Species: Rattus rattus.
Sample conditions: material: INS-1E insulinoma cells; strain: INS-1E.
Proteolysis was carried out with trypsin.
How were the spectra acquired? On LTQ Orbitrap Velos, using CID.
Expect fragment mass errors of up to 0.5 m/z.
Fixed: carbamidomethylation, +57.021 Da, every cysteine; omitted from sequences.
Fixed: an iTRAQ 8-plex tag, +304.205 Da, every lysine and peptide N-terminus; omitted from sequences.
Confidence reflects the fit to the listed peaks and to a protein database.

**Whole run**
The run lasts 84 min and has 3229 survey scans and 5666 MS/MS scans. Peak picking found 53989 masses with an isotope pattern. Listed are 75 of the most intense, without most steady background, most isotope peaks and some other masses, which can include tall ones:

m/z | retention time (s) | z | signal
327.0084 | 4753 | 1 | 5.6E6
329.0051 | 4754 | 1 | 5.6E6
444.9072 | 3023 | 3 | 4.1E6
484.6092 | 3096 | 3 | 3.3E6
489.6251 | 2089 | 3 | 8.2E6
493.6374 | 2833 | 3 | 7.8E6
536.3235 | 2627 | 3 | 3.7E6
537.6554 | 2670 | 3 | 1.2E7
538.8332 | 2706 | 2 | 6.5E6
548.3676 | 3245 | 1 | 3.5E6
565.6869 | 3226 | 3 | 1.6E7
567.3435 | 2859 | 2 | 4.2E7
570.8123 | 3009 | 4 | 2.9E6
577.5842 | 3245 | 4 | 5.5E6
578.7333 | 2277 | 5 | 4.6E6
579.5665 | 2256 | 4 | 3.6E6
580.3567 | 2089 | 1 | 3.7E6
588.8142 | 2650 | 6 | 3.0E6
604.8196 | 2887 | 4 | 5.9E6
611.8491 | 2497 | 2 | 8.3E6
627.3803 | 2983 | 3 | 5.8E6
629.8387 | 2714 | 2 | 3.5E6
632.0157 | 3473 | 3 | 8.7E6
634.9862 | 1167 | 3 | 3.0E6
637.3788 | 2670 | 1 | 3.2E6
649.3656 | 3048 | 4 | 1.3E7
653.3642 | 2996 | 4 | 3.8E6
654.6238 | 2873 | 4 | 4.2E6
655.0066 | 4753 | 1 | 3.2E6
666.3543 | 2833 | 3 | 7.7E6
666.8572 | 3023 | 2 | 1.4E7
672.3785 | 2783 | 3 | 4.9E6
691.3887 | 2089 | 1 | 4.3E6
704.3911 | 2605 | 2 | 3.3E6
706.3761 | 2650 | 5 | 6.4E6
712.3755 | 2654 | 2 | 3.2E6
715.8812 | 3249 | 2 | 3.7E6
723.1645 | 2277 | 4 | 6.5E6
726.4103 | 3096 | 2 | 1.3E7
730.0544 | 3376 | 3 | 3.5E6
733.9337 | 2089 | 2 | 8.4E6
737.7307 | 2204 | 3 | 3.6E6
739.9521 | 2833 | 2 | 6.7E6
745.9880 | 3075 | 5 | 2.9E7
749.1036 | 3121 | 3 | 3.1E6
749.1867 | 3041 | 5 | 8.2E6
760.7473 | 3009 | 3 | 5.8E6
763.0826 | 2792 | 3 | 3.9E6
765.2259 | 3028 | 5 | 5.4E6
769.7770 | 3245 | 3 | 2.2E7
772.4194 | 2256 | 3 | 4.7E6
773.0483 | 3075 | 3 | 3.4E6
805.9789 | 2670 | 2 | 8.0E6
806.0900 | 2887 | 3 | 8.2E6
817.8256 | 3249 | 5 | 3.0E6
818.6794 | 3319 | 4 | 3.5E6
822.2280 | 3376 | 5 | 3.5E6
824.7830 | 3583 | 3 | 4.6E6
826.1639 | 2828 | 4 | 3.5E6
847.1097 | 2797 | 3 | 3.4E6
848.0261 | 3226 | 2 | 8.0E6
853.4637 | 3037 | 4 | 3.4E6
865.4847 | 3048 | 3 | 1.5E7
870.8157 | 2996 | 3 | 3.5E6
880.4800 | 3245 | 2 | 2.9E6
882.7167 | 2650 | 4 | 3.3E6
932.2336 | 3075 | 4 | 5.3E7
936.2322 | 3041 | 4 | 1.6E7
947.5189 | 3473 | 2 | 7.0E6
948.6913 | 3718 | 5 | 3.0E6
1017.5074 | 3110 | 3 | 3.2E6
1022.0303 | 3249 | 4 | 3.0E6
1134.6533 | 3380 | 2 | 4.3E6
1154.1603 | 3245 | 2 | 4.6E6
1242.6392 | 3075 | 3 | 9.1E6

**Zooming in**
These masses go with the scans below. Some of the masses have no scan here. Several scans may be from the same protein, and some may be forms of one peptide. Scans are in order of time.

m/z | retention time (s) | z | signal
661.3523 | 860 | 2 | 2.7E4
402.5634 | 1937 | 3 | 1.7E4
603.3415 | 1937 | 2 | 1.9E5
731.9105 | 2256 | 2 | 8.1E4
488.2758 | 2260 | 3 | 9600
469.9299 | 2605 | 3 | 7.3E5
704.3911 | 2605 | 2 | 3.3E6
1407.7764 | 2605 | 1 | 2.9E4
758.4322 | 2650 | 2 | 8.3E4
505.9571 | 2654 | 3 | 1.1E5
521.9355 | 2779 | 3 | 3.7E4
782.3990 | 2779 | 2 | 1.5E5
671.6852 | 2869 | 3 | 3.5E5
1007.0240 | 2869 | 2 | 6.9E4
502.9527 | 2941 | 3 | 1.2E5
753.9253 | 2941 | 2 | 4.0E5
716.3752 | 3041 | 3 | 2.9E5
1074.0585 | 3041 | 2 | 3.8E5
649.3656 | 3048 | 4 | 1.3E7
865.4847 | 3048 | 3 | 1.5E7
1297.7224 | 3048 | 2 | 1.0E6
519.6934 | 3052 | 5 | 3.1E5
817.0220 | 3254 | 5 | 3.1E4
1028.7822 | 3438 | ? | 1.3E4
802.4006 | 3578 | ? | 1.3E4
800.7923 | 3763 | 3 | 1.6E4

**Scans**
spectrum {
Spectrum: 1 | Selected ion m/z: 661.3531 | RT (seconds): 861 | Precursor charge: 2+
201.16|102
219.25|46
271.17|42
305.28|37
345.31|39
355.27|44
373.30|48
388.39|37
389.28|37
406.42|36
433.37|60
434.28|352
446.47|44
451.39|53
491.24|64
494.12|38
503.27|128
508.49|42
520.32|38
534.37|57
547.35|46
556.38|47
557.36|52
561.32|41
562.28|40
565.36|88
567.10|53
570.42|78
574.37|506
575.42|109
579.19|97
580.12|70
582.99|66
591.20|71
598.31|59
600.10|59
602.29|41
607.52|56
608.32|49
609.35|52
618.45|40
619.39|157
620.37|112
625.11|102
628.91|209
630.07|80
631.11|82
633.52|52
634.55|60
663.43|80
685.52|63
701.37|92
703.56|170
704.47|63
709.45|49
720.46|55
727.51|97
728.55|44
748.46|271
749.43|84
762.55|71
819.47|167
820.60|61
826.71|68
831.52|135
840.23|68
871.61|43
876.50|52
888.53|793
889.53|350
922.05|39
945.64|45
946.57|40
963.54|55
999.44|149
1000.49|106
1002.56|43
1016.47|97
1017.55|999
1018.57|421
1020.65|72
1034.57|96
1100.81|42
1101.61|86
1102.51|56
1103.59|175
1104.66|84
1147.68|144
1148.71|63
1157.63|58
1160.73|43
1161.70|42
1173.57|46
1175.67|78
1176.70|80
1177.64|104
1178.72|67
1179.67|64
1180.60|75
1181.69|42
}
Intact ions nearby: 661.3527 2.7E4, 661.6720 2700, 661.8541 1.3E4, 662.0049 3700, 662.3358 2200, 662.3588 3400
What each peak is:
  446.47 y4
  503.27 y5
  574.37 y6
  703.56 y7
  831.52 y8
  888.53 y9
  434.28 b1
  491.24 b2
  619.39 b3
  748.46 b4
  819.47 b5
  876.50 b6
  963.54 b7
  1034.57 b8
  1147.68 b9
  556.38 y6-H2O
  557.36 y6-NH3
  685.52 y7-H2O
  602.29 b3-NH3
  1016.47 b8-H2O
  1017.55 b8-NH3
  406.42 a1
  720.46 a4
  575.42 y6 M+1
  704.47 y7 M+1
  749.43 b4 M+1
  820.60 b5 M+1
  889.53 y9 M+1
  1018.57 b8-NH3 M+1
  1148.71 b9 M+1
Proposed peptides:
1. EGQEAGSALR	0.99

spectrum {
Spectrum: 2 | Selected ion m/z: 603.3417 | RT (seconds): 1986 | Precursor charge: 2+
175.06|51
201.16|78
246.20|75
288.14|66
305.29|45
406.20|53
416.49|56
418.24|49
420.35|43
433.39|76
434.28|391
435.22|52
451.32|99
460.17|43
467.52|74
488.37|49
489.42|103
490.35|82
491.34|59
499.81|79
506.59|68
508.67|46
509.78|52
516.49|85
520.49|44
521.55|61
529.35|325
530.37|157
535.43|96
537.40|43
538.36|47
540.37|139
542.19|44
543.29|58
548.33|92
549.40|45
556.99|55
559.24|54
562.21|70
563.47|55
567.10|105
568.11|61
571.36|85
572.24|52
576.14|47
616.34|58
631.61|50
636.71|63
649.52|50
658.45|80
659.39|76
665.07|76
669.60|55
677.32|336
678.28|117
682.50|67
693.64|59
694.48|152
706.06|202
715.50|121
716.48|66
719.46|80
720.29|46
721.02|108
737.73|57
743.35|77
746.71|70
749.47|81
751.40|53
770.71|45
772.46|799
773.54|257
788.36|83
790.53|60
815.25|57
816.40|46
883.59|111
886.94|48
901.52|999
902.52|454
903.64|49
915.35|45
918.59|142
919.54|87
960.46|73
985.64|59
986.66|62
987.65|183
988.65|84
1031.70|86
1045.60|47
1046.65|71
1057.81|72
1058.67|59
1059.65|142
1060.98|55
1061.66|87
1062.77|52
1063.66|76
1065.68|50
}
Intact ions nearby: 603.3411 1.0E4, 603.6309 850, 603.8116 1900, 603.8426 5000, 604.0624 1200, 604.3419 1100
What each peak is:
  175.06 y1
  288.14 y2
  529.35 y4
  658.45 y5
  715.50 y6
  772.46 y7
  434.28 b1
  491.34 b2
  548.33 b3
  677.32 b4
  790.53 b5
  918.59 b6
  1031.70 b7
  901.52 b6-NH3
  406.20 a1
  435.22 b1 M+1
  549.40 b3 M+1
  678.28 b4 M+1
  716.48 y6 M+1
  773.54 y7 M+1
  902.52 b6-NH3 M+1
  919.54 b6 M+1
Proposed peptides:
1. EGGELQLR	0.99

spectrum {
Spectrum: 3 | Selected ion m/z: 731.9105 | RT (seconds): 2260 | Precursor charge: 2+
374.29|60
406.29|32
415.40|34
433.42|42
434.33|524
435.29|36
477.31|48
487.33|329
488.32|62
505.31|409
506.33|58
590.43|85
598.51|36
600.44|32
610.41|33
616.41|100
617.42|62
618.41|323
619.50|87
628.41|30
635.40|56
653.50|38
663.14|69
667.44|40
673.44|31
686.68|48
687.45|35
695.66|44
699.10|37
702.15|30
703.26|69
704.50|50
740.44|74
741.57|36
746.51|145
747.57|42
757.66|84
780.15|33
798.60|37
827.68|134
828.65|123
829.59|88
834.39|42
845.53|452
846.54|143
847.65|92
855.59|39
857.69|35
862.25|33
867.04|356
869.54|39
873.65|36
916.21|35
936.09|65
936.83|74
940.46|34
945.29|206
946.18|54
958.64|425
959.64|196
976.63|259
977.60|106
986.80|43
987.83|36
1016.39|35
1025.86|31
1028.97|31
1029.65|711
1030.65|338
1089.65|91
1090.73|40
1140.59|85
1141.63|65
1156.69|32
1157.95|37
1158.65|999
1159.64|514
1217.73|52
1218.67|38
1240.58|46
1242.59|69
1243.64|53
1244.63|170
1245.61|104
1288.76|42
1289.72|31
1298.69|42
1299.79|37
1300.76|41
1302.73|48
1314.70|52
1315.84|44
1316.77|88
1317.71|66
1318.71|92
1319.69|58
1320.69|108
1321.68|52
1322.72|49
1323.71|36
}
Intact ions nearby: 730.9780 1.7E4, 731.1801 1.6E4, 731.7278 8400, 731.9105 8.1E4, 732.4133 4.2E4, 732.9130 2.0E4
What each peak is:
  374.29 y3
  487.33 y4
  616.41 y5
  845.53 y7
  958.64 y8
  1029.65 y9
  434.33 b1
  505.31 b2
  618.41 b3
  746.51 b4
  976.63 b6
  1089.65 b7
  1217.73 b8
  1288.76 b9
  600.44 b3-H2O
  406.29 a1
  477.31 a2
  590.43 a3
  435.29 b1 M+1
  488.32 y4 M+1
  506.33 b2 M+1
  619.50 b3 M+1
  747.57 b4 M+1
  846.54 y7 M+1
  959.64 y8 M+1
  977.60 b6 M+1
  1030.65 y9 M+1
  1090.73 b7 M+1
  1218.67 b8 M+1
  1289.72 b9 M+1
Proposed peptides:
1. EAIQTEIQAR	0.99

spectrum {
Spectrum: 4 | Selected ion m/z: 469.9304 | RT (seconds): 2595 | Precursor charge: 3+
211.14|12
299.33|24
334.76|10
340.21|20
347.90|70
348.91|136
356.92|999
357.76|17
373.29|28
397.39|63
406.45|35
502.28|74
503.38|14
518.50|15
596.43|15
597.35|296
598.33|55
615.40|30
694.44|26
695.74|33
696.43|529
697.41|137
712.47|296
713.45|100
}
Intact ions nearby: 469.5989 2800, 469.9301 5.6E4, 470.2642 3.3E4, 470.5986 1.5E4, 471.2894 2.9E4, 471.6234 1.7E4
What each peak is:
  373.29 y3
  502.28 y4
  615.40 y5
  712.47 y6
  356.92 y6(2+)
  406.45 y7(2+)
  597.35 b2
  696.43 b3
  348.91 b3(2+)
  694.44 y6-H2O
  347.90 y6-H2O(2+)
  503.38 y4 M+1
  697.41 b3 M+1
  713.45 y6 M+1
Proposed peptides:
1. YEVPLETPR	0.99

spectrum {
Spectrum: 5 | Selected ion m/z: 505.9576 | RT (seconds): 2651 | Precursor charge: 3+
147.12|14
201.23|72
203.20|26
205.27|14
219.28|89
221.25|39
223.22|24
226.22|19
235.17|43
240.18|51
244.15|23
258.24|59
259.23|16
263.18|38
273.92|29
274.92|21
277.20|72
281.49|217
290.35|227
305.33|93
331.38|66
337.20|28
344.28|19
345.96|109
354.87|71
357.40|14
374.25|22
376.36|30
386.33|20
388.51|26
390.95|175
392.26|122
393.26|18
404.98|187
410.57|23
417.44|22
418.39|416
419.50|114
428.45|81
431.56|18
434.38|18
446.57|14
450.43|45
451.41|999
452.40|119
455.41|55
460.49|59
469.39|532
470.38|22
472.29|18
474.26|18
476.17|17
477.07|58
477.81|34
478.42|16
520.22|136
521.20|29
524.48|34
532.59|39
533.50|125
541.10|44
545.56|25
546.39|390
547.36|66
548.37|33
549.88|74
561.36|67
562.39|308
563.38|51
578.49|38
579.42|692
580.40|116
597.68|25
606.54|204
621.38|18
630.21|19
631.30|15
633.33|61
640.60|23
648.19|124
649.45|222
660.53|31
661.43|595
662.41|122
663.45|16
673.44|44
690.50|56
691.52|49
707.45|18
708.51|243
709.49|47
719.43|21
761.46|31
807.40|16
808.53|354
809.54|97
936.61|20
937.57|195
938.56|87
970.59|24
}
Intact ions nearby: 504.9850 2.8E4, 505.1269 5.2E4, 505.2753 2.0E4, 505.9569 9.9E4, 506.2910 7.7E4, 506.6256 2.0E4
What each peak is:
  451.41 y1
  579.42 y2
  290.35 y2(2+)
  708.51 y3
  428.45 y4(2+)
  970.59 y5
  549.88 y6(2+)
  418.39 b1
  546.39 b2
  661.43 b3
  808.53 b4
  404.98 b4(2+)
  937.57 b5
  469.39 b5(2+)
  533.50 b6(2+)
  562.39 y2-NH3
  690.50 y3-H2O
  419.50 b1 M+1
  452.40 y1 M+1
  547.36 b2 M+1
  563.38 y2-NH3 M+1
  580.40 y2 M+1
  662.41 b3 M+1
  709.49 y3 M+1
  809.54 b4 M+1
  938.56 b5 M+1
Proposed peptides:
1. LQDFEQK	0.99

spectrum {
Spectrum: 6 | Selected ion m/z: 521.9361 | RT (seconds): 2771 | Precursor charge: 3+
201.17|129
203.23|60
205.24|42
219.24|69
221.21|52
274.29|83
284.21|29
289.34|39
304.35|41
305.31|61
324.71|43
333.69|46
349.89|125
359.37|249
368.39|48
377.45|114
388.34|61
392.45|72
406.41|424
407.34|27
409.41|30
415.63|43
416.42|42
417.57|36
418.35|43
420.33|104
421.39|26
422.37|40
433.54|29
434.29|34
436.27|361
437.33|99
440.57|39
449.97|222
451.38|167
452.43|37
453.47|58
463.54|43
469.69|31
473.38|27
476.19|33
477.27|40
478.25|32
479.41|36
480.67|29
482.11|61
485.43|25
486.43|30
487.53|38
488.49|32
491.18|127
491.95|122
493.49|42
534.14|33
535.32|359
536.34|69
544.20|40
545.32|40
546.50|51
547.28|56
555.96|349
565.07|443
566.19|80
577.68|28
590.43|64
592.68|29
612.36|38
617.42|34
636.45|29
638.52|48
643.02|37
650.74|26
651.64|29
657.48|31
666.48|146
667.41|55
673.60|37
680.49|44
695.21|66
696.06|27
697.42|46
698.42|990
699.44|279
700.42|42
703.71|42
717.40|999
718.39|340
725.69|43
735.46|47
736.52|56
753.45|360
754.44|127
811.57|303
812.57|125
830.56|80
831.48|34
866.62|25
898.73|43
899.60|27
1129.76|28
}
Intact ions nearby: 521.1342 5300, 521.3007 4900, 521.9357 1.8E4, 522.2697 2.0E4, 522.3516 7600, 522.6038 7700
What each peak is:
  289.34 y2
  436.27 y3
  666.48 y5
  753.45 y6
  377.45 y6(2+)
  866.62 y7
  406.41 b1
  535.32 b2
  698.42 b3
  349.89 b3(2+)
  811.57 b4
  449.97 b5(2+)
  565.07 b7(2+)
  555.96 b7-H2O(2+)
  407.34 b1 M+1
  437.33 y3 M+1
  536.34 b2 M+1
  667.41 y5 M+1
  699.44 b3 M+1
  754.44 y6 M+1
  812.57 b4 M+1
Proposed peptides:
1. TEYISTEFNR	0.99

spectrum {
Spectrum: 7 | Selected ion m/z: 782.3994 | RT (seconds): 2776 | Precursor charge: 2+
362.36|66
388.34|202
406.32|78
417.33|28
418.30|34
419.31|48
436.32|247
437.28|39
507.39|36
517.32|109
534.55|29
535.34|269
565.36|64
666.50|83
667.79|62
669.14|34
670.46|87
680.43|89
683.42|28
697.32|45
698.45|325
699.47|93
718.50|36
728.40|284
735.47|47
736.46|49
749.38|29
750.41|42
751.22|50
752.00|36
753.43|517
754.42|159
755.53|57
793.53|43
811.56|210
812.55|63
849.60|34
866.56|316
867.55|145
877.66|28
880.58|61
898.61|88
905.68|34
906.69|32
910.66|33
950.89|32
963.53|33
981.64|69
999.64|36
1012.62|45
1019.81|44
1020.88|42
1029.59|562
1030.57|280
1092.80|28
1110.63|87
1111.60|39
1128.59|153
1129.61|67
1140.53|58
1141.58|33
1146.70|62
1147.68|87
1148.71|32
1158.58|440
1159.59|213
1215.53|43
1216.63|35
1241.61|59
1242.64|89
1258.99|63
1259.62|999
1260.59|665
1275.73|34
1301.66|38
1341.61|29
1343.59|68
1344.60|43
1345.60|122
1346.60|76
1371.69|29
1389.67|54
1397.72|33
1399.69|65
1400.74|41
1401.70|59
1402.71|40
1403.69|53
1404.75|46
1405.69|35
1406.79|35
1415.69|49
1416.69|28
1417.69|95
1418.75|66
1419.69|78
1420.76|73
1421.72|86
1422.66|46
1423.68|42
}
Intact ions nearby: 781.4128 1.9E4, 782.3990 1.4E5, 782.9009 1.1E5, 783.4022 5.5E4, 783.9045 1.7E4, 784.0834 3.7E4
The same neutral mass as scan 6, in a different charge state and at about the same time. The peaks in common include scan 6's b1, b2, b3, b4, y3, y5, y6 and y7.
What each peak is:
  436.32 y3
  565.36 y4
  666.50 y5
  753.43 y6
  866.56 y7
  1029.59 y8
  1158.58 y9
  406.32 b1
  535.34 b2
  698.45 b3
  811.56 b4
  898.61 b5
  999.64 b6
  1128.59 b7
  1275.73 b8
  1389.67 b9
  418.30 y3-H2O
  419.31 y3-NH3
  735.47 y6-H2O
  736.46 y6-NH3
  1012.62 y8-NH3
  1140.53 y9-H2O
  517.32 b2-H2O
  680.43 b3-H2O
  793.53 b4-H2O
  880.58 b5-H2O
  981.64 b6-H2O
  1110.63 b7-H2O
  1371.69 b9-H2O
  507.39 a2
  670.46 a3
  437.28 y3 M+1
  699.47 b3 M+1
  754.42 y6 M+1
  812.55 b4 M+1
  867.55 y7 M+1
  1030.57 y8 M+1
  1111.60 b7-H2O M+1
  1129.61 b7 M+1
  1159.59 y9 M+1
Proposed peptides:
1. TEYISTEFNR	0.99

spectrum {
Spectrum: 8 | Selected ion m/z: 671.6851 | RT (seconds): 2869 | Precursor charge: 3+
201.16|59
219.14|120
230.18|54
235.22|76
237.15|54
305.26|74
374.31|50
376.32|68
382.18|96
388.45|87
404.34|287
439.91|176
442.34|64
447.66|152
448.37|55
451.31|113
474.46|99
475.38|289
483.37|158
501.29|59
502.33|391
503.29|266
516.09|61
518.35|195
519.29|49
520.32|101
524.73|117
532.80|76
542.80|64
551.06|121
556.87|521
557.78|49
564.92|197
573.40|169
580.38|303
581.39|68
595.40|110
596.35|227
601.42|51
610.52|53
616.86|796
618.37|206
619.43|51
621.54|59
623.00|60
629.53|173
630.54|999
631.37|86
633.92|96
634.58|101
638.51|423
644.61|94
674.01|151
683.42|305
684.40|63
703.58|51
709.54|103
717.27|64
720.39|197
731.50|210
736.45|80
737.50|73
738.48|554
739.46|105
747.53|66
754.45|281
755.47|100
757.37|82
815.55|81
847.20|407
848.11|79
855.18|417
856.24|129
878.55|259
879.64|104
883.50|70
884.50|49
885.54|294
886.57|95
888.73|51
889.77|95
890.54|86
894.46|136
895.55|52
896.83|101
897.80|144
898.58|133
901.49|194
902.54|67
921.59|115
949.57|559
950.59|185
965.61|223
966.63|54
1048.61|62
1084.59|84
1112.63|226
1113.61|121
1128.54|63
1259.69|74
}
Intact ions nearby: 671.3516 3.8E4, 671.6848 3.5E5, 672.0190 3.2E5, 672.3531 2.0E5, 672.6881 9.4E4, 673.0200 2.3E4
What each peak is:
  580.38 y2
  738.48 y4
  885.54 y5
  1048.61 y6
  524.73 y6(2+)
  404.34 b1
  618.37 b3
  731.50 b4
  894.46 b5
  965.61 b6
  483.37 b6(2+)
  1128.54 b7
  564.92 b7(2+)
  638.51 b8(2+)
  674.01 b9(2+)
  474.46 b6-H2O(2+)
  629.53 b8-H2O(2+)
  376.32 a1
  475.38 a2
  581.39 y2 M+1
  619.43 b3 M+1
  739.46 y4 M+1
  886.57 y5 M+1
  895.55 b5 M+1
  966.63 b6 M+1
Proposed peptides:
1. VVDLM[+31.9898]AYM[+15.9949]ASKE	0.90

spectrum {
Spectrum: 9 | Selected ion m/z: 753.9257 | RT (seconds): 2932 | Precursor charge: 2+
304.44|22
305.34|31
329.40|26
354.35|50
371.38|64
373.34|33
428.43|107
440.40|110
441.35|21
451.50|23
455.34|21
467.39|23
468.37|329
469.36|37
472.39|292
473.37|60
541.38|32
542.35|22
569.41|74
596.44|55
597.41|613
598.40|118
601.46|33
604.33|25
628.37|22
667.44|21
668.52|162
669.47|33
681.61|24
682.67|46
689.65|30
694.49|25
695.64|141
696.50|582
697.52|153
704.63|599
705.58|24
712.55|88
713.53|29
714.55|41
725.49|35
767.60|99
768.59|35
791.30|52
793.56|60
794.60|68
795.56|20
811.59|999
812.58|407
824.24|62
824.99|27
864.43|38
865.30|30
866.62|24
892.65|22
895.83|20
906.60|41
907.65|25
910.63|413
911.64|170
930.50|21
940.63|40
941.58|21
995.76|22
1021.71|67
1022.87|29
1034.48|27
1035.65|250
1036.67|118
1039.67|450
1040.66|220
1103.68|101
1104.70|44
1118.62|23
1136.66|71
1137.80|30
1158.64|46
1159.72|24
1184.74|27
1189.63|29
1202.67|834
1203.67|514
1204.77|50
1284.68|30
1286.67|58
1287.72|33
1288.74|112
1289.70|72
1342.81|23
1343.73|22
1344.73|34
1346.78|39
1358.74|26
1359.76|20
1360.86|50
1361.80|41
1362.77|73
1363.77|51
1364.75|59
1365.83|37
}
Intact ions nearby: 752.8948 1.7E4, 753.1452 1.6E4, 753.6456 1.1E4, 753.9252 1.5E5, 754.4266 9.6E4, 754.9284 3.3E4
Against scan 4, the neutral mass is about 99.07 Da heavier. The peaks in common include that scan's b2 and b3. Moved by the same mass: scan 4's y3 to 472.39 (y4 here), y4 to 601.46 (y5 here), y5 to 714.55 (y6 here), y6 to 811.59 (y7 here).
What each peak is:
  371.38 y3
  472.39 y4
  601.46 y5
  714.55 y6
  811.59 y7
  910.63 y8
  1039.67 y9
  468.37 b1
  597.41 b2
  696.50 b3
  906.60 b5
  1035.65 b6
  1136.66 b7
  695.64 b9(2+)
  354.35 y3-NH3
  455.34 y4-NH3
  892.65 y8-H2O
  1021.71 y9-H2O
  1118.62 b7-H2O
  440.40 a1
  569.41 a2
  668.52 a3
  469.36 b1 M+1
  473.37 y4 M+1
  598.40 b2 M+1
  697.52 b3 M+1
  812.58 y7 M+1
  907.65 b5 M+1
  911.64 y8 M+1
  1022.87 y9-H2O M+1
  1036.67 b6 M+1
  1040.66 y9 M+1
  1137.80 b7 M+1
Proposed peptides:
1. YEVPLETPRV	0.99

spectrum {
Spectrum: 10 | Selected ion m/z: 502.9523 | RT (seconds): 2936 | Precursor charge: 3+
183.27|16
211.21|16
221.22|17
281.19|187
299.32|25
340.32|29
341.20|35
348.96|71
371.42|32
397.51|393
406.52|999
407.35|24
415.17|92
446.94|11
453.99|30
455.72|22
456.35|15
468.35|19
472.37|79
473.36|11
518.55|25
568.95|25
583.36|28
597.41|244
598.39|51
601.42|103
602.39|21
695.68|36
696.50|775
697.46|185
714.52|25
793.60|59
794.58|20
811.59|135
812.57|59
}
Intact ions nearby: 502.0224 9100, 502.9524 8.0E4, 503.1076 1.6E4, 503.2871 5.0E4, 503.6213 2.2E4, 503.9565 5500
The same neutral mass as scan 9, in a different charge state and at about the same time. The peaks in common include scan 9's b2, b3, b9(2+), y3, y4, y5, y6 and y7.
What each peak is:
  371.42 y3
  472.37 y4
  601.42 y5
  714.52 y6
  811.59 y7
  406.52 y7(2+)
  468.35 b1
  597.41 b2
  696.50 b3
  453.99 b5(2+)
  518.55 b6(2+)
  568.95 b7(2+)
  695.68 b9(2+)
  397.51 b4(2+) or y7-H2O(2+)
  473.36 y4 M+1
  598.39 b2 M+1
  602.39 y5 M+1
  697.46 b3 M+1
  812.57 y7 M+1
Proposed peptides:
1. YEVPLETPRV	0.99

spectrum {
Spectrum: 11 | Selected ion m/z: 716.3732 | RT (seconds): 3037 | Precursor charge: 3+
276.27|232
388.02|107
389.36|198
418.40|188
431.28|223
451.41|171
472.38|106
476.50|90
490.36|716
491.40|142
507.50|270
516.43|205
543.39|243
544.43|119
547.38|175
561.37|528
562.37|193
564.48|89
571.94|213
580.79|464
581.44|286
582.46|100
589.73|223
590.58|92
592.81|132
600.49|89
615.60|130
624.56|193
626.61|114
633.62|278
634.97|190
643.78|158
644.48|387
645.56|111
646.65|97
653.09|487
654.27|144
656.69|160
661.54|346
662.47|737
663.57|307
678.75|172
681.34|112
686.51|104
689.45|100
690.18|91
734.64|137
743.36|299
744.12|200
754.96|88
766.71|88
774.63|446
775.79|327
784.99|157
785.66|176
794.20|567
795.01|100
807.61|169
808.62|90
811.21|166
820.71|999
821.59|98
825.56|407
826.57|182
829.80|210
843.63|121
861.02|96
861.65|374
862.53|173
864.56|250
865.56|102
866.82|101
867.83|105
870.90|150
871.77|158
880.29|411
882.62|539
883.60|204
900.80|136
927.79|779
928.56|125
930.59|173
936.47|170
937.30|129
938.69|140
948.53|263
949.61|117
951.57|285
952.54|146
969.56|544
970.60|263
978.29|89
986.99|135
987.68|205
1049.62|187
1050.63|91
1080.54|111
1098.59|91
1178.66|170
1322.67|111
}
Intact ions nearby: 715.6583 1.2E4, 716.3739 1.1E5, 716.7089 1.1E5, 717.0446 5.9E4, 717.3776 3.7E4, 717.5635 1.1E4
What each peak is:
  276.27 y2
  389.36 y3
  490.36 y4
  561.37 y5
  662.47 y6
  825.56 y7
  882.62 y8
  969.56 y9
  1098.59 y10
  600.49 y11(2+)
  418.40 b1
  547.38 b2
  661.54 b3
  774.63 b4
  861.65 b5
  948.53 b6
  1049.62 b7
  1178.66 b8
  1322.67 b10
  794.20 b12(2+)
  829.80 b13(2+)
  880.29 b14(2+)
  936.47 b15(2+)
  472.38 y4-H2O
  543.39 y5-H2O
  843.63 b5-H2O
  930.59 b6-H2O
  653.09 b10-H2O(2+)
  820.71 b13-H2O(2+)
  927.79 b15-H2O(2+)
  633.62 b9(2+) or a3
  491.40 y4 M+1
  562.37 y5 M+1
  663.57 y6 M+1
  826.57 y7 M+1
  862.53 b5 M+1
  883.60 y8 M+1
  949.61 b6 M+1
  970.60 y9 M+1
  1050.63 b7 M+1
Proposed peptides:
1. LENLSSTESGYTATLTR	0.99

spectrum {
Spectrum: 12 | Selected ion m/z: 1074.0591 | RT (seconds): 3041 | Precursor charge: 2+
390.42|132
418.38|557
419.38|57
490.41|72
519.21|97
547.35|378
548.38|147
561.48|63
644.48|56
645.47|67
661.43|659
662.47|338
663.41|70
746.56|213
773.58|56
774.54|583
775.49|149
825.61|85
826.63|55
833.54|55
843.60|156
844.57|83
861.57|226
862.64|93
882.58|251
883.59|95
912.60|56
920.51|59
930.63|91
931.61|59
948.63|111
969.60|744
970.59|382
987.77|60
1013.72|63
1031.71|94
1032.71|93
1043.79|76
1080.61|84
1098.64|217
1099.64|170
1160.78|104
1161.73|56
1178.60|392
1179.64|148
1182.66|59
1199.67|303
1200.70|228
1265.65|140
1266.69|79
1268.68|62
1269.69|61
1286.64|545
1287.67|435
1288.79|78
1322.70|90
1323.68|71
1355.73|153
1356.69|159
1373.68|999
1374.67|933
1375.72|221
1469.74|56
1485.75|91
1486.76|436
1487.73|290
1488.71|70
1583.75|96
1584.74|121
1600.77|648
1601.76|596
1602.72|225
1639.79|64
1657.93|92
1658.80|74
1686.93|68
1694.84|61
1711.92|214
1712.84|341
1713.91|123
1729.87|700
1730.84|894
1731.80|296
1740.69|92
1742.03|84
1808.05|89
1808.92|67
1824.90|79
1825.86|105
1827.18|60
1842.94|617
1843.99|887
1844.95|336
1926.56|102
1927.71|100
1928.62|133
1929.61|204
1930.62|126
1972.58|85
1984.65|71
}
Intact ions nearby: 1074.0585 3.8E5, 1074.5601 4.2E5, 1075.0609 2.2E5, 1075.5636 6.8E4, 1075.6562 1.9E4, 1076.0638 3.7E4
Same neutral mass as scan 11, at another charge and at about the same time. The peaks in common include scan 11's b10, y4, y5, y6, y7, y8, y9 and y10.
What each peak is:
  490.41 y4
  561.48 y5
  662.47 y6
  825.61 y7
  882.58 y8
  969.60 y9
  1098.64 y10
  1199.67 y11
  1286.64 y12
  1373.68 y13
  1486.76 y14
  1600.77 y15
  1729.87 y16
  418.38 b1
  547.35 b2
  661.43 b3
  774.54 b4
  861.57 b5
  948.63 b6
  1178.60 b8
  1265.65 b9
  1322.70 b10
  1485.75 b11
  1657.93 b13
  645.47 y6-NH3
  1080.61 y10-H2O
  1182.66 y11-NH3
  1268.68 y12-H2O
  1355.73 y13-H2O
  1356.69 y13-NH3
  1469.74 y14-NH3
  1583.75 y15-NH3
  1711.92 y16-H2O
  1712.84 y16-NH3
  843.60 b5-H2O
  930.63 b6-H2O
  1031.71 b7-H2O
  1639.79 b13-H2O
  390.42 a1
  746.56 a4
  833.54 a5
  920.51 a6
  419.38 b1 M+1
  548.38 b2 M+1
  663.41 y6 M+1
  775.49 b4 M+1
  826.63 y7 M+1
  862.64 b5 M+1
  883.59 y8 M+1
  970.59 y9 M+1
  1099.64 y10 M+1
  1179.64 b8 M+1
  1200.70 y11 M+1
  1266.69 b9 M+1
  1287.67 y12 M+1
  1323.68 b10 M+1
  1374.67 y13 M+1
  1487.73 y14 M+1
  1601.76 y15 M+1
  1658.80 b13 M+1
  1713.91 y16-NH3 M+1
Proposed peptides:
1. LENLSSTESGYTATLTR	0.99

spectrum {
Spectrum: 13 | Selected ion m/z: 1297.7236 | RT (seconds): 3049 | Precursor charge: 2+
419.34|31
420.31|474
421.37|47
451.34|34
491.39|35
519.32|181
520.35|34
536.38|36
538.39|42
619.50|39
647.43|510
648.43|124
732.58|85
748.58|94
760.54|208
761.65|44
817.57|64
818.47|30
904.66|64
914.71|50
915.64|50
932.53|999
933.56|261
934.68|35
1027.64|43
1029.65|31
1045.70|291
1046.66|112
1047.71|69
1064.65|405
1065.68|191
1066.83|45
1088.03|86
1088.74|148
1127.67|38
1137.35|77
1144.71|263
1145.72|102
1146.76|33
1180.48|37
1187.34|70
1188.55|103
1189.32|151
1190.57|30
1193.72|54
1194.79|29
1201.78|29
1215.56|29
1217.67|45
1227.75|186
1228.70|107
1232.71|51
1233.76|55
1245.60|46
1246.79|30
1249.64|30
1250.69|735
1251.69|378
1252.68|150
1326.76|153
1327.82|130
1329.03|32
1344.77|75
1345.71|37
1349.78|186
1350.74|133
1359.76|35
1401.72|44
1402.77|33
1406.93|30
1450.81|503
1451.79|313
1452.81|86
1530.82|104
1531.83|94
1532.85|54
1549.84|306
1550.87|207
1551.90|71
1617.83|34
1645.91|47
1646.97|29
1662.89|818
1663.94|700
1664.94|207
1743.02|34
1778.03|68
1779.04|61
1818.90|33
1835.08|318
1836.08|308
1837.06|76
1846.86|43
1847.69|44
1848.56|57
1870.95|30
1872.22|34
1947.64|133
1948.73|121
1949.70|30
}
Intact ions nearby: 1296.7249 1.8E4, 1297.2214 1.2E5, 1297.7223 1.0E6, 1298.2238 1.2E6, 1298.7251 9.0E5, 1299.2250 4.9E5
What each peak is:
  451.34 y1
  538.39 y2
  748.58 y4
  904.66 y5
  1064.65 y6
  1193.72 y7
  1250.69 y8
  1349.78 y9
  1450.81 y10
  1549.84 y11
  1662.89 y12
  1778.03 y13
  1835.08 y14
  1088.03 y17(2+)
  420.31 b1
  519.32 b2
  647.43 b3
  760.54 b4
  817.57 b5
  932.53 b6
  1045.70 b7
  1144.71 b8
  1245.60 b9
  1344.77 b10
  1401.72 b11
  1530.82 b12
  1846.86 b14
  1232.71 y8-H2O
  1233.76 y8-NH3
  1645.91 y12-NH3
  1027.64 b7-H2O
  1127.67 b8-NH3
  1227.75 b9-H2O
  1326.76 b10-H2O
  491.39 a2
  619.50 a3
  732.58 a4
  421.37 b1 M+1
  648.43 b3 M+1
  761.65 b4 M+1
  818.47 b5 M+1
  933.56 b6 M+1
  1065.68 y6 M+1
  1145.72 b8 M+1
  1194.79 y7 M+1
  1246.79 b9 M+1
  1251.69 y8 M+1
  1345.71 b10 M+1
  1350.74 y9 M+1
  1402.77 b11 M+1
  1451.79 y10 M+1
  1531.83 b12 M+1
  1550.87 y11 M+1
  1646.97 y12-NH3 M+1
  1663.94 y12 M+1
  1779.04 y13 M+1
  1836.08 y14 M+1
  1847.69 b14 M+1
Proposed peptides:
1. DVQIGDIVTVGECRPLSK	0.99

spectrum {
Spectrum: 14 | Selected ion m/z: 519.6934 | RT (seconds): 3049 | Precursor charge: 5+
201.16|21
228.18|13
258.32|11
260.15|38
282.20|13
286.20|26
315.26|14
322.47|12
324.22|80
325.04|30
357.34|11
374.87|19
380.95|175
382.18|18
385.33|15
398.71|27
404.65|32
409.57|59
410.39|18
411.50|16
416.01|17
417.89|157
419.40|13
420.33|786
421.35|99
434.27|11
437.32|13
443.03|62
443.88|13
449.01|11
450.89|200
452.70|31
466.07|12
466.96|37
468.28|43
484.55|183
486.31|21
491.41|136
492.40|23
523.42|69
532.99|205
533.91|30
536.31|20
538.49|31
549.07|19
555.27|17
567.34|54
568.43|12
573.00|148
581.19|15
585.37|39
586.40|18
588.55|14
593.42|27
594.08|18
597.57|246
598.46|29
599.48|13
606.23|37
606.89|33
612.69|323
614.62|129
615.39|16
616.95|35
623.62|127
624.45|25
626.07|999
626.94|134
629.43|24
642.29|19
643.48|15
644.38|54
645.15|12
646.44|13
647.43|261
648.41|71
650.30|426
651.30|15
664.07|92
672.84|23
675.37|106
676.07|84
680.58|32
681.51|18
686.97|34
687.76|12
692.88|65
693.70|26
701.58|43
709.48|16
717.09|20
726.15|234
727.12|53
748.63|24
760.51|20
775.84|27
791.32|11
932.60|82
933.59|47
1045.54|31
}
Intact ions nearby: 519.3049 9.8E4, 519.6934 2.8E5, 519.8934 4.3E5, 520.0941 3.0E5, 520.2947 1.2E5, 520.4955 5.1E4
Same neutral mass as scan 13, at another charge and at about the same time. Shared peaks include that scan's b1, b3, b4, b6, b7, y2 and y4.
What each peak is:
  538.49 y2
  748.63 y4
  532.99 y6(2+)
  597.57 y7(2+)
  626.07 y8(2+)
  675.37 y9(2+)
  450.89 y9(3+)
  484.55 y10(3+)
  612.69 y14(3+)
  650.30 y15(3+)
  420.33 b1
  647.43 b3
  324.22 b3(2+)
  760.51 b4
  380.95 b4(2+)
  932.60 b6
  1045.54 b7
  573.00 b8(2+)
  623.62 b9(2+)
  701.58 b11(2+)
  629.43 b3-H2O
  614.62 b9-H2O(2+)
  664.07 b10-H2O(2+)
  491.41 a2
  726.15 y10(2+) or y17(3+)
  421.35 b1 M+1
  648.41 b3 M+1
  933.59 b6 M+1
Proposed peptides:
1. DVQIGDIVTVGECRPLSK	0.99

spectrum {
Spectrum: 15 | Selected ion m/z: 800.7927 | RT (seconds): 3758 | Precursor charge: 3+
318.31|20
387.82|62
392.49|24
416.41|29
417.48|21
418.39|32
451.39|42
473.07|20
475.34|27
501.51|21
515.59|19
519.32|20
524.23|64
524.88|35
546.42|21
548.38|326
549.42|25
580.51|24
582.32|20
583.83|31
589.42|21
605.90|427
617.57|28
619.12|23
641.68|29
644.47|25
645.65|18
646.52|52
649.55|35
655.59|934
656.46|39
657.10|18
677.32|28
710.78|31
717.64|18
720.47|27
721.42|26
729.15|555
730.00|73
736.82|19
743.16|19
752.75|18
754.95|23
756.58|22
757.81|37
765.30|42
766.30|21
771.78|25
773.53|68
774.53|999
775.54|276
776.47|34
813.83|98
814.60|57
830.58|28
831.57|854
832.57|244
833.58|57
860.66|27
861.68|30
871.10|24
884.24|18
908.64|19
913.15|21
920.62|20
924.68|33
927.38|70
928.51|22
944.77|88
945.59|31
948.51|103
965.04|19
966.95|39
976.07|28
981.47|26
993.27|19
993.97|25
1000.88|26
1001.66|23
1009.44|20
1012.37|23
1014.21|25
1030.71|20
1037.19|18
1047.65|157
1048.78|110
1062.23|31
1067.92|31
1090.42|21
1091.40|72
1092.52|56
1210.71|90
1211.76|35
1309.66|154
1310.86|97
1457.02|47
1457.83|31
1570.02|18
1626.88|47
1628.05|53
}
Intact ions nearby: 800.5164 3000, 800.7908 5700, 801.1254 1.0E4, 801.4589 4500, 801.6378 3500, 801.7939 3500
What each peak is:
  451.39 y1
  548.38 y2
  774.53 y4
  387.82 y4(2+)
  831.57 y5
  944.77 y6
  720.47 b5
  948.51 b7
  1047.65 b8
  1210.71 b9
  605.90 b9(2+)
  1309.66 b10
  655.59 b10(2+)
  729.15 b11(2+)
  1570.02 b12
  1626.88 b13
  813.83 b13(2+)
  756.58 y4-H2O
  475.34 b2-H2O
  589.42 b4-H2O
  549.42 y2 M+1
  775.54 y4 M+1
  832.57 y5 M+1
  1048.78 b8 M+1
  1211.76 b9 M+1
  1628.05 b13 M+1
Proposed peptides:
1. STGGILDVYVFLGPEPK	0.99

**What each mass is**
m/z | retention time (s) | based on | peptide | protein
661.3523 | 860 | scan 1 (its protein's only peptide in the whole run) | EGQEAGSALR | Hps1 (rests on one peptide)
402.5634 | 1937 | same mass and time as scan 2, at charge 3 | EGGELQLR | Gaa
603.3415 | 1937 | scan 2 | EGGELQLR | Gaa
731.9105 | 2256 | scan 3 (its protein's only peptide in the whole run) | EAIQTEIQAR | Syne2 (rests on one peptide)
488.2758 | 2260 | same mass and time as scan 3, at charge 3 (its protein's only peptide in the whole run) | EAIQTEIQAR | Syne2 (rests on one peptide)
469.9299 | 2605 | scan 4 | YEVPLETPR | Gaa
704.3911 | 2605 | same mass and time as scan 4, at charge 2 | YEVPLETPR | Gaa
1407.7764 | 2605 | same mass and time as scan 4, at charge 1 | YEVPLETPR | Gaa
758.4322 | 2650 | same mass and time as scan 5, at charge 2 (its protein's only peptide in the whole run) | LQDFEQK | Ezr (rests on one peptide)
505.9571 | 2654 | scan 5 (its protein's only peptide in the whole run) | LQDFEQK | Ezr (rests on one peptide)
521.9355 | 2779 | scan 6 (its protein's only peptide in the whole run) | TEYISTEFNR | Paf1 (rests on one peptide)
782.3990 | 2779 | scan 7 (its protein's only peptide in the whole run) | TEYISTEFNR | Paf1 (rests on one peptide)
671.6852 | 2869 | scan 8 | VVDLM[+31.9898]AYM[+15.9949]ASKE | Gapdh
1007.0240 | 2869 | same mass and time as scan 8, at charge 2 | VVDLM[+31.9898]AYM[+15.9949]ASKE | Gapdh
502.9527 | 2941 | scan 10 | YEVPLETPRV | Gaa
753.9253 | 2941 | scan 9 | YEVPLETPRV | Gaa
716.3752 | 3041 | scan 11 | LENLSSTESGYTATLTR | Gaa
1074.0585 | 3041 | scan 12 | LENLSSTESGYTATLTR | Gaa
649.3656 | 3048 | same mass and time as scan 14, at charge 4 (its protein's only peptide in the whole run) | DVQIGDIVTVGECRPLSK | Rps11 (rests on one peptide)
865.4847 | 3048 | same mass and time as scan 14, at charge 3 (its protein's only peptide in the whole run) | DVQIGDIVTVGECRPLSK | Rps11 (rests on one peptide)
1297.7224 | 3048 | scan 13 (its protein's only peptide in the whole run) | DVQIGDIVTVGECRPLSK | Rps11 (rests on one peptide)
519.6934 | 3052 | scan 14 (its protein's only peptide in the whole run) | DVQIGDIVTVGECRPLSK | Rps11 (rests on one peptide)
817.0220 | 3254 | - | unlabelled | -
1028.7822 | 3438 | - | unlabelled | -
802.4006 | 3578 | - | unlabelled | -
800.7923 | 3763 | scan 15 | STGGILDVYVFLGPEPK | Gaa

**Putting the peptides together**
- Scans 2, 4, 9, 10, 11, 12 and 15: 5 peptides of Lysosomal alpha-glucosidase (Gaa, Q6P7A9, Rattus norvegicus). These scans cover residues 138-154, 191-200, 332-348 and 896-903 of its 953 residues.